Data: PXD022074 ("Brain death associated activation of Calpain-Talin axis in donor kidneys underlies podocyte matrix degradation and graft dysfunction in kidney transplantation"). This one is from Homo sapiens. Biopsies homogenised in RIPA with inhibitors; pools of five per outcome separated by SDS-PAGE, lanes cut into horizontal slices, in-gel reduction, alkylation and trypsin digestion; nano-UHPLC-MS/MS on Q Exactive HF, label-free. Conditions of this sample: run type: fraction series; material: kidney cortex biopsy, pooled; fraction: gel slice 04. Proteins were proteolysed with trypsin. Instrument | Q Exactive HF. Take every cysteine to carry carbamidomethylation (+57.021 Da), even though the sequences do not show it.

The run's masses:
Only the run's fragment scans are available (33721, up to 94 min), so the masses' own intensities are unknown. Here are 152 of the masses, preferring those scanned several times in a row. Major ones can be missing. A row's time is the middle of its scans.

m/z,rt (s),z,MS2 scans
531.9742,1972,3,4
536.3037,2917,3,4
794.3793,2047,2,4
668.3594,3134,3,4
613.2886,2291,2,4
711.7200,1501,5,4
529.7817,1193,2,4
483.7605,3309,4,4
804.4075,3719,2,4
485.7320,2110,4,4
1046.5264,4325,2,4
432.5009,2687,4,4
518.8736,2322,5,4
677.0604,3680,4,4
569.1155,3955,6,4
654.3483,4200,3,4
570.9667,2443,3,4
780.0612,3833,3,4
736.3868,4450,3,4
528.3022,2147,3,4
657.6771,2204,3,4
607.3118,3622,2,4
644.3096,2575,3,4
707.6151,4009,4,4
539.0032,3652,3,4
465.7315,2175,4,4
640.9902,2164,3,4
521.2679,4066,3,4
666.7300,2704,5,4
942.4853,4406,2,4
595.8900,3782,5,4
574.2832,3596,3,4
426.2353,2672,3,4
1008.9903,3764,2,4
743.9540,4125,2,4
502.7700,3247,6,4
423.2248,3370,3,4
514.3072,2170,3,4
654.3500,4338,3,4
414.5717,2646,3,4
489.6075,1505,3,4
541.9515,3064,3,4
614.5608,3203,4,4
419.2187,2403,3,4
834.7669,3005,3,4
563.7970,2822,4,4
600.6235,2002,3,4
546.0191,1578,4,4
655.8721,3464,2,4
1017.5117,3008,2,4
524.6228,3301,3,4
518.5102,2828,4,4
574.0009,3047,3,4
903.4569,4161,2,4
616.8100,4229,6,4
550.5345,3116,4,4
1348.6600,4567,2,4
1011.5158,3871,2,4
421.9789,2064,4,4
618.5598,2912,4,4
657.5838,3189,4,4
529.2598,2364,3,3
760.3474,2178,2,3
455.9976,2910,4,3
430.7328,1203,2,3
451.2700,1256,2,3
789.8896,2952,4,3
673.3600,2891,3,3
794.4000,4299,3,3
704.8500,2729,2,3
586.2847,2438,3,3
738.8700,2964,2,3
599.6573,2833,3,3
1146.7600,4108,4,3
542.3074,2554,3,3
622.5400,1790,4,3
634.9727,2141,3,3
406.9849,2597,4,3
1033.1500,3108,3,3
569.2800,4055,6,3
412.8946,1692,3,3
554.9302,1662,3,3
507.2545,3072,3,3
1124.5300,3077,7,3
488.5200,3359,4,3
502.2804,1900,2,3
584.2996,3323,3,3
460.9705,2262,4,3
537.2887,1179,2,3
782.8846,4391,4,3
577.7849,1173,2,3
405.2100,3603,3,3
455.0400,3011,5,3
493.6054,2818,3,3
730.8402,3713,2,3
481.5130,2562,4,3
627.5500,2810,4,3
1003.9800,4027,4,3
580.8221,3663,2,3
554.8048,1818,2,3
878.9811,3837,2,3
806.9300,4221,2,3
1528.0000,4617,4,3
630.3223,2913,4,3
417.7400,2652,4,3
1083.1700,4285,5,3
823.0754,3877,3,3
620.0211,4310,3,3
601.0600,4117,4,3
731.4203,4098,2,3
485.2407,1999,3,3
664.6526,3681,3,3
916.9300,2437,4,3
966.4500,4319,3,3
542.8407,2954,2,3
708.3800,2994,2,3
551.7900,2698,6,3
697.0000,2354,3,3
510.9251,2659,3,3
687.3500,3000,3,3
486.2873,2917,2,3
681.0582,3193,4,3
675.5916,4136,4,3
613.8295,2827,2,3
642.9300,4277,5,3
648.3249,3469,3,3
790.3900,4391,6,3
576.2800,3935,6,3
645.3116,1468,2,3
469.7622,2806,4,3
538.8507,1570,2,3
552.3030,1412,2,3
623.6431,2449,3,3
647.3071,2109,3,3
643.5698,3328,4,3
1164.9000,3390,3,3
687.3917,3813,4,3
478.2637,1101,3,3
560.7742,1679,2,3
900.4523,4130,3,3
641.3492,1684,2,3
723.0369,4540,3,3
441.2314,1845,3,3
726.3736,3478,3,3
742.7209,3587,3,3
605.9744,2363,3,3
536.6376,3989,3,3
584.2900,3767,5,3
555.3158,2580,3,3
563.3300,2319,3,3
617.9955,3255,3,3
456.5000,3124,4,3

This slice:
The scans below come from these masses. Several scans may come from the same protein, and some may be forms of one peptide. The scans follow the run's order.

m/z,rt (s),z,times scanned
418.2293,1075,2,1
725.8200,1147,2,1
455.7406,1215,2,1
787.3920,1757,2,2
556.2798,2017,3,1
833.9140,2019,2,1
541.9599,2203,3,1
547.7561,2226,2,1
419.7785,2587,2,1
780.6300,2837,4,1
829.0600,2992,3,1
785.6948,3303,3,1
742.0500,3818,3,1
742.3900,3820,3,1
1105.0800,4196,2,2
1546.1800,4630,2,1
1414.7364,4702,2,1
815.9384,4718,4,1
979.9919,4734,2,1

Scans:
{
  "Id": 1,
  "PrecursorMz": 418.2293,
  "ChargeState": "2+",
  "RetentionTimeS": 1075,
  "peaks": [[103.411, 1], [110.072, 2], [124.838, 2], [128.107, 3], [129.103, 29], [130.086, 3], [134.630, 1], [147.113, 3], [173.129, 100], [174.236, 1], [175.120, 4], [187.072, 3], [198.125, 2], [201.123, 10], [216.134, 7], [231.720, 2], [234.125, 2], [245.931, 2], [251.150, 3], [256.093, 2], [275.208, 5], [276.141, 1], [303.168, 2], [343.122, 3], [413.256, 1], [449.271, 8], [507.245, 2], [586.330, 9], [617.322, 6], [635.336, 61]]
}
Peak assignments:
  147.11 y1
  275.21 y2
  449.27 y4
  635.34 y6
  201.12 b2
  129.10 y1-H2O
  130.09 y1-NH3
  216.13 y4-H2O²⁺
  617.32 y6-H2O
  173.13 a2
  187.07 internal GE
  303.17 internal SSK
Sequences that fit:
* SIGESSKK (probable)
Source protein: Talin-2 (TLN2, Q9Y4G6)

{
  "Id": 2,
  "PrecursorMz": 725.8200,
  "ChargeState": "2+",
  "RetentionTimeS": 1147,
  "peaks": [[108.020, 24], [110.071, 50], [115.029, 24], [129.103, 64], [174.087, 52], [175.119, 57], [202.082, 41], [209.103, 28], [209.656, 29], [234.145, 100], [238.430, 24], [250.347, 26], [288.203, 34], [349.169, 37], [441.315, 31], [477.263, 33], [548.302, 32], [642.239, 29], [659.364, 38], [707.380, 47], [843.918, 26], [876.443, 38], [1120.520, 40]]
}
Peak assignments:
  234.15 y2
  349.17 y3
  477.26 y4
  548.30 y5
  876.44 y8
  1120.52 y10
  202.08 b2
  129.10 y1-H2O
  174.09 a2
Sequences that fit:
* NSEDEAQEAKDSK (secure)
Source protein: NBAS subunit of NRZ tethering complex (NBAS, A2RRP1)

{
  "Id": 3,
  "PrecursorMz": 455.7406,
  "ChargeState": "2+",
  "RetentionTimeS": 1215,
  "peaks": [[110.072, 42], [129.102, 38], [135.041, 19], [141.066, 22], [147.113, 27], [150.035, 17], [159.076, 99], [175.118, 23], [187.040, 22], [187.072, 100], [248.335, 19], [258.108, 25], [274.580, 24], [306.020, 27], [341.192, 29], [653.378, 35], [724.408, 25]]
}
Peak assignments:
  147.11 y1
  341.19 y3
  653.38 y6
  724.41 y7
  187.07 b2
  258.11 b3
  129.10 y1-H2O
  159.08 a2
  110.07 imm(H)
Sequences that fit:
* GEAAQLGHK (secure)
Source protein: Talin-2 (TLN2, Q9Y4G6)

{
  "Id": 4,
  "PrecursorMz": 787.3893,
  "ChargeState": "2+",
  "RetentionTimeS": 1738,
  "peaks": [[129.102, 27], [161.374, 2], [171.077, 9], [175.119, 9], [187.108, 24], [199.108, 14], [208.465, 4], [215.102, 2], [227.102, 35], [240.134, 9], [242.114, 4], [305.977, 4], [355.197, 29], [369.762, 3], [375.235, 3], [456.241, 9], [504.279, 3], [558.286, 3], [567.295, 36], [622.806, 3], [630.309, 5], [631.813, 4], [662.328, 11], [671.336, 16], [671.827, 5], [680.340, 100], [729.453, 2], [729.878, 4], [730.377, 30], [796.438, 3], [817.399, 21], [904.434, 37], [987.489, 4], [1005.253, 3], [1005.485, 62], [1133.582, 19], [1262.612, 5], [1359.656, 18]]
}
Peak assignments:
  175.12 y1
  375.24 y3
  504.28 y4
  730.38 y6
  817.40 y7
  904.43 y8
  1005.49 y9
  1133.58 y10
  567.30 y10²⁺
  1262.61 y11
  631.81 y11²⁺
  1359.66 y12
  680.34 y12²⁺
  729.88 y13²⁺
  215.10 b2
  987.49 y9-H2O
  558.29 y10-H2O²⁺
  622.81 y11-H2O²⁺
  671.34 y12-H2O²⁺
  671.83 y12-NH3²⁺
  187.11 a2
  199.11 internal PE-CO
  227.10 internal PE
  355.20 internal PEK
  630.31 internal PEKTSS
Sequences that fit:
* DVPEKTSSPEESIR (secure)
Source protein: Talin-2 (TLN2, Q9Y4G6)

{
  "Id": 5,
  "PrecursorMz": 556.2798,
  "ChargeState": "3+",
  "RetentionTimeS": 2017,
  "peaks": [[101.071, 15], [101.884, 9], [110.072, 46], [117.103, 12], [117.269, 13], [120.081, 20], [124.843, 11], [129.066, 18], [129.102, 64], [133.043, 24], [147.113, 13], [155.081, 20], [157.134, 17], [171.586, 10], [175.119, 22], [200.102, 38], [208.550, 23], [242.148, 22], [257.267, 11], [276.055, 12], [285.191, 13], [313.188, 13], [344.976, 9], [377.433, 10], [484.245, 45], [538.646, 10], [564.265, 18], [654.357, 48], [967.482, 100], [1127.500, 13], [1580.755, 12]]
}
Peak assignments:
  175.12 y1
  654.36 y5
  967.48 y8
  484.25 y8²⁺
  1127.50 y9
  564.27 y9²⁺
  129.07 b2
  200.10 b3
  313.19 b4
  101.07 a2
  285.19 a4
  242.15 internal LQ
  133.04 imm(C(cam))
Sequences that fit:
* AGALQVCPTDSYTKR (secure)
Source protein: Talin-2 (TLN2, Q9Y4G6)

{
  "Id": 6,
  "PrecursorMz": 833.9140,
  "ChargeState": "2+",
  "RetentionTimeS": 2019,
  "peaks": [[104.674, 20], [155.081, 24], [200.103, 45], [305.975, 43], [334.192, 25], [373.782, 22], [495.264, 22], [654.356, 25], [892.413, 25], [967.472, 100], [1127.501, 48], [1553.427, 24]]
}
The same neutral mass as scan 5, at another charge and at about the same time. The peaks in common include that scan's b3, y5, y8 and y9.
Peak assignments:
  654.36 y5
  967.47 y8
  1127.50 y9
  200.10 b3
Sequences that fit:
* AGALQVCPTDSYTKR (probable)
Source protein: Talin-2 (TLN2, Q9Y4G6)

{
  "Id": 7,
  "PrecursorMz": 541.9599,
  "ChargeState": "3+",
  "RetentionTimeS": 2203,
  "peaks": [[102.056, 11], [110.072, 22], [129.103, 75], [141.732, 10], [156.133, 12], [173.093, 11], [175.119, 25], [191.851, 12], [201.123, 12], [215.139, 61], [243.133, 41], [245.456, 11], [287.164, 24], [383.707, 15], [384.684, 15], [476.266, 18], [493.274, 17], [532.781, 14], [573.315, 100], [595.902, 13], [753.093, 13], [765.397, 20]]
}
Peak assignments:
  175.12 y1
  476.27 y4
  573.32 y5
  287.16 y5²⁺
  384.68 b8²⁺
  102.06 imm(E)
  110.07 imm(H)
Sequences that fit:
* TGKAEHGSVALPAVMR (probable)
Source protein: Talin-2 (TLN2, Q9Y4G6)

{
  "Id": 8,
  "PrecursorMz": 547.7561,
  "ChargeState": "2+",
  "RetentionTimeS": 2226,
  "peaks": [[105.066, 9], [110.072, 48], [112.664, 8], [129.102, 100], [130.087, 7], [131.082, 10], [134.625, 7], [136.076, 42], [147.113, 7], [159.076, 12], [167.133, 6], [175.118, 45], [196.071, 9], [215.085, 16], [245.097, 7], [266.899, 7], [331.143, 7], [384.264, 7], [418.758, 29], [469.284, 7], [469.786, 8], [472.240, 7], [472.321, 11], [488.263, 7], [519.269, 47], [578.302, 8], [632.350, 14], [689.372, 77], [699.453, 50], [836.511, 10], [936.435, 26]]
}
Peak assignments:
  175.12 y1
  519.27 y4
  632.35 y5
  689.37 y6
  936.44 y8
  159.08 b2
  131.08 a2
  331.14 internal CGL
Sequences that fit:
* ASSCGLSAWR (secure)
Source protein: NBAS subunit of NRZ tethering complex (NBAS, A2RRP1)

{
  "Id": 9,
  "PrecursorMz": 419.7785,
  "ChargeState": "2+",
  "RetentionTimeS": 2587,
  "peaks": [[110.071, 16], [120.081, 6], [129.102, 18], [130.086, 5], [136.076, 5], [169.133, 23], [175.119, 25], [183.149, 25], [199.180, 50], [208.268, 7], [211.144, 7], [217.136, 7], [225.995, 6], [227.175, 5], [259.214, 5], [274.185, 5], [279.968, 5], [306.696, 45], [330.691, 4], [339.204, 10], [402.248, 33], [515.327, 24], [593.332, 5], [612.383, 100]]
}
Peak assignments:
  175.12 y1
  274.19 y2
  402.25 y3
  515.33 y4
  612.38 y5
  306.70 y5²⁺
  227.18 b2
  199.18 a2
  183.15 internal LP-CO
  211.14 internal LP
  339.20 internal PLQ
Sequences that fit:
* ILPLQVR (secure)
Source protein: NBAS subunit of NRZ tethering complex (NBAS, A2RRP1) (or a close relative)

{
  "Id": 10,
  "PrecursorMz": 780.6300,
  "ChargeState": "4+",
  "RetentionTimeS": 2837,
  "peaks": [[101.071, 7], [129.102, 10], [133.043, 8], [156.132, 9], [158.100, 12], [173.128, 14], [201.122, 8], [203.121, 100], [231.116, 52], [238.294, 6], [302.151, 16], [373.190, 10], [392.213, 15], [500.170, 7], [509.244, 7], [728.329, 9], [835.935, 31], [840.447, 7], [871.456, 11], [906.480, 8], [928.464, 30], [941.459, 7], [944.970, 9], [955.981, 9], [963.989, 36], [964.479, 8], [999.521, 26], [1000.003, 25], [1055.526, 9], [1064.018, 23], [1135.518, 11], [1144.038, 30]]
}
Peak assignments:
  392.21 y4
  835.94 y16²⁺
  871.46 y17²⁺
  928.46 y18²⁺
  963.99 y19²⁺
  999.52 y20²⁺
  1064.02 y21²⁺
  1144.04 y22²⁺
  231.12 b2
  302.15 b3
  373.19 b4
  129.10 y1-H2O
  201.12 y2-NH3
  1055.53 y21-NH3²⁺
  1135.52 y22-NH3²⁺
  203.12 a2
  101.07 imm(Q)
  133.04 imm(C(cam))
Sequences that fit:
* MVAAATSSLCEAANASVQGHASEEKLISSAK isolated at M+1 (probable)
Source protein: Talin-2 (TLN2, Q9Y4G6)

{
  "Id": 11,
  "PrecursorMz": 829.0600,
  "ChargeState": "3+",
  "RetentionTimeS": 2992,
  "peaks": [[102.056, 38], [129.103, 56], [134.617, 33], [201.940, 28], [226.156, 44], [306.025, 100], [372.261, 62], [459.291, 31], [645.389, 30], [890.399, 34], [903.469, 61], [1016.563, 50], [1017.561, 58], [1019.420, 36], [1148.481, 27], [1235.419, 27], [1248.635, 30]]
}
Peak assignments:
  372.26 y3
  459.29 y4
  645.39 y6
  903.47 y8
  1016.56 y9
  1248.64 y11
  890.40 b8
  1148.48 b10
  129.10 y1-H2O
  226.16 internal PK
  102.06 imm(E)
  1017.56 y9 iso1
Sequences that fit:
* DRFGLEGDEESTMLEESVSPKK isolated at M+2 (probable)
Source protein: Talin-2 (TLN2, Q9Y4G6)

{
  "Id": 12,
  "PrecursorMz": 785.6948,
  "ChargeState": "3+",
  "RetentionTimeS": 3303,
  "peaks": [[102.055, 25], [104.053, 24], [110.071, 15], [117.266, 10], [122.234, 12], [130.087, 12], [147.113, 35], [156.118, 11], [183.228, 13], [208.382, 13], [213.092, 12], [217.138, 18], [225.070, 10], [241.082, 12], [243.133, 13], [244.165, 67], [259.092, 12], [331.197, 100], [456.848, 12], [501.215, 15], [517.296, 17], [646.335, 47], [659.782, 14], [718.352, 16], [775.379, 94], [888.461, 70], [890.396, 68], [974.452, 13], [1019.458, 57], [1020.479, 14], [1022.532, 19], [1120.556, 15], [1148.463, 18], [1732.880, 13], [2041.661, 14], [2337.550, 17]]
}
Peak assignments:
  147.11 y1
  244.17 y2
  331.20 y3
  517.30 y5
  646.34 y6
  888.46 y8
  1120.56 y10
  718.35 b6
  775.38 b7
  890.40 b8
  1019.46 b9
  1148.46 b10
  130.09 y1-NH3
  501.22 b9-H2O²⁺
  659.78 b12-H2O²⁺
  241.08 internal EE-H2O
  243.13 internal LE
  259.09 internal EE
  102.06 imm(E)
  104.05 imm(M)
Sequences that fit:
* DRFGLEGDEESTMLEESVSPK (secure)
Source protein: Talin-2 (TLN2, Q9Y4G6)

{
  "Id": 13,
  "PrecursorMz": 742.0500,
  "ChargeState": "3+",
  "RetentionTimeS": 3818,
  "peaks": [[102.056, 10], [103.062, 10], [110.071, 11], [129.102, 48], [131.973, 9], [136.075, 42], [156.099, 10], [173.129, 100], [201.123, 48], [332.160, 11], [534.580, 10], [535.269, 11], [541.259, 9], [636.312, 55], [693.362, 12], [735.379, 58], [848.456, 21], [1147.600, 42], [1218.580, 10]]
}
Peak assignments:
  535.27 y4
  636.31 y5
  735.38 y6
  848.46 y7
  1147.60 y10
  201.12 b2
  332.16 b3
  173.13 a2
  102.06 imm(E)
Sequences that fit:
* TVMVDDSKTVGELLVTICSR isolated at M+1 (probable)
Source protein: Talin-2 (TLN2, Q9Y4G6)

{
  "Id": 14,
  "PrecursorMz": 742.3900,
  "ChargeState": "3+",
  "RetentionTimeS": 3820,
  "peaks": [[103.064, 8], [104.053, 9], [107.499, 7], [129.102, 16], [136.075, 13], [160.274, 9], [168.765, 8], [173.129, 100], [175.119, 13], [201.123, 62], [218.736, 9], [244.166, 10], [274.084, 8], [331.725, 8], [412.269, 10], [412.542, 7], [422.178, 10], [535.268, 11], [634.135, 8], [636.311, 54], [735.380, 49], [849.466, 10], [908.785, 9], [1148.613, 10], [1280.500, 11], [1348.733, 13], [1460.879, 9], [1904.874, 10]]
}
Peak assignments:
  175.12 y1
  422.18 y3
  535.27 y4
  636.31 y5
  735.38 y6
  201.12 b2
  173.13 a2
  104.05 imm(M)
Sequences that fit:
* TVMVDDSKTVGELLVTICSR isolated at M+2 (probable)
Source protein: Talin-2 (TLN2, Q9Y4G6)

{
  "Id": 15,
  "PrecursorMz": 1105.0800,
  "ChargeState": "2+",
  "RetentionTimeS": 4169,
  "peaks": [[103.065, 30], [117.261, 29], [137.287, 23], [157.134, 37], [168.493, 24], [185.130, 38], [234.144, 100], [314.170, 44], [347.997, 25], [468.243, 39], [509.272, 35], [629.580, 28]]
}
Peak assignments:
  234.14 y2
  509.27 y4
  185.13 b2
  314.17 b3
  468.24 b5-H2O
  157.13 a2
Sequences that fit:
* ALEATIECIKQELTVFQSK isolated at M+1 (uncertain)
* ALEATIECIKQ(+0.98)ELTVFQSK (outside chance)
The extra dalton could be deamidation or an isotope peak.
Source protein: Talin-2 (TLN2, Q9Y4G6), if the peptide is right

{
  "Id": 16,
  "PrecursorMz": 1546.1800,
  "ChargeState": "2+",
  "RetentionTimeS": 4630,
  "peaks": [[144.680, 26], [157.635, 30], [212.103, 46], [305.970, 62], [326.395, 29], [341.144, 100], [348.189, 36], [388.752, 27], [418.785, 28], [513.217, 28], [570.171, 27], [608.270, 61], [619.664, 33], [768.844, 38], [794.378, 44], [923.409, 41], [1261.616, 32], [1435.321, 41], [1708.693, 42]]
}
Peak assignments:
  348.19 y3
  608.27 y5
  794.38 y7
  923.41 y8
  1708.69 y14
  513.22 b5-H2O
  341.14 internal PNE
Sequences that fit:
* GMLDNPNEPVSDLSYFDCIESVMENSK isolated at M+1 (uncertain)
Source protein: Talin-2 (TLN2, Q9Y4G6), if the peptide is right

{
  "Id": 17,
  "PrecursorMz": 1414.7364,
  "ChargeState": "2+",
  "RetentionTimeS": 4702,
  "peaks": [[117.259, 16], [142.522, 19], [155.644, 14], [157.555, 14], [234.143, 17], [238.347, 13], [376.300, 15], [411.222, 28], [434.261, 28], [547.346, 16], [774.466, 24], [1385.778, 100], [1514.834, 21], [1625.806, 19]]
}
Peak assignments:
  234.14 y2
  434.26 y4
  547.35 y5
  774.47 y7
  1385.78 y13
  1514.83 y14
  411.22 internal PLEA
Sequences that fit:
* LTDENMSPLEALEPVLSSQNILSISK (uncertain)
Source protein: NBAS subunit of NRZ tethering complex (NBAS, A2RRP1), if the peptide is right

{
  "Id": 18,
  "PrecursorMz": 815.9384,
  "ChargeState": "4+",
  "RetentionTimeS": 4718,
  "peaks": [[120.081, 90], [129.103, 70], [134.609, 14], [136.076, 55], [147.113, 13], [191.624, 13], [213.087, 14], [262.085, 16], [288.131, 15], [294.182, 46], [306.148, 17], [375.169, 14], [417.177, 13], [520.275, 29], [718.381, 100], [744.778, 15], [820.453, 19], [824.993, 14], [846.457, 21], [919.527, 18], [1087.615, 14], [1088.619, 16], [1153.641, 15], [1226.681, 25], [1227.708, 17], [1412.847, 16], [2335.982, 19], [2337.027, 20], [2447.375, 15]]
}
Peak assignments:
  147.11 y1
  294.18 y2
  520.28 y4
  718.38 y6
  846.46 y7
  1087.62 y9
  1412.85 y12
  824.99 y14²⁺
  744.78 y19³⁺
  1226.68 y21²⁺
  306.15 b3
  129.10 y1-H2O
  288.13 b3-H2O
  417.18 b4-H2O
  262.09 internal CT
  375.17 internal CTL
  120.08 imm(F)
  136.08 imm(Y)
  1088.62 y9 iso1
Sequences that fit:
* FGTECTLGYLDLLEHVLVILQKPTPEFK (probable)
Source protein: Talin-2 (TLN2, Q9Y4G6)

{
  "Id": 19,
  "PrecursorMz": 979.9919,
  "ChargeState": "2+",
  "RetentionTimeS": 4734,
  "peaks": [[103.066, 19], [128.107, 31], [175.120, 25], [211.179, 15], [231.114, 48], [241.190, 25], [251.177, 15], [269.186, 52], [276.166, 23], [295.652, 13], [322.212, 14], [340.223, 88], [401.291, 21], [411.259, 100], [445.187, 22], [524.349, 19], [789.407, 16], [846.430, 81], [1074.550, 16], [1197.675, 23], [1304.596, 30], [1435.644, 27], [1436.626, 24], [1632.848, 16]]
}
Peak assignments:
  175.12 y1
  401.29 y3
  789.41 y7
  846.43 y8
  1074.55 y10
  1304.60 y12
  1435.64 y13
  269.19 b2
  340.22 b3
  411.26 b4
  524.35 b5
  251.18 b2-H2O
  322.21 b3-H2O
  128.11 a1
  241.19 a2
Sequences that fit:
* (+42.01)-LLAALMDDEVGSGEDLLR (probable)
Source protein: Talin-2 (TLN2, Q9Y4G6)

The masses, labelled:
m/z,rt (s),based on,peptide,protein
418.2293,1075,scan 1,SIGESSKK,TLN2
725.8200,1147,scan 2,NSEDEAQEAKDSK,NBAS
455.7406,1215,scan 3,GEAAQLGHK,TLN2
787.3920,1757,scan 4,DVPEKTSSPEESIR,TLN2
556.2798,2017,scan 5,AGALQVCPTDSYTKR,TLN2
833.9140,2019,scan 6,AGALQVCPTDSYTKR,TLN2
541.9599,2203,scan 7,TGKAEHGSVALPAVMR,TLN2
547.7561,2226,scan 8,ASSCGLSAWR,NBAS
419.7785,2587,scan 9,ILPLQVR,NBAS (or a close relative)
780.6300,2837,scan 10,MVAAATSSLCEAANASVQGHASEEKLISSAK isolated at M+1,TLN2
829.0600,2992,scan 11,DRFGLEGDEESTMLEESVSPKK isolated at M+2,TLN2
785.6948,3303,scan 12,DRFGLEGDEESTMLEESVSPK,TLN2
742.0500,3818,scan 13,TVMVDDSKTVGELLVTICSR isolated at M+1,TLN2
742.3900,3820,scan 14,TVMVDDSKTVGELLVTICSR isolated at M+2,TLN2
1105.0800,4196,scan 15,ALEATIECIKQELTVFQSK isolated at M+1 (uncertain),"TLN2, if the peptide is right"
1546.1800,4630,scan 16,GMLDNPNEPVSDLSYFDCIESVMENSK isolated at M+1 (uncertain),"TLN2, if the peptide is right"
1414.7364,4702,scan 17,LTDENMSPLEALEPVLSSQNILSISK (uncertain),"NBAS, if the peptide is right"
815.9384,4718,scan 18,FGTECTLGYLDLLEHVLVILQKPTPEFK,TLN2
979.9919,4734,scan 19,(+42.01)-LLAALMDDEVGSGEDLLR,TLN2

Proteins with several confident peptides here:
- Scans 1, 3, 4, 5, 6, 7, 10, 11, 12, 13, 14, 18 and 19: 11 peptides of Talin-2 (TLN2, Q9Y4G6). These scans cover residues 101-120, 410-431, 442-457, 596-613, 1217-1224, 1724-1732, 1935-1949, 2165-2178, 2240-2267 and 2400-2430 of its 2542 residues. Scans 15 and 16 may belong here too.
- Scans 2, 8 and 9: 3 peptides of NBAS subunit of NRZ tethering complex (NBAS, A2RRP1). These scans cover residues 266-275, 1230-1236 and 1936-1948 of its 2371 residues. 1 of the peptides could also come from a close relative. Scan 17 may belong here too.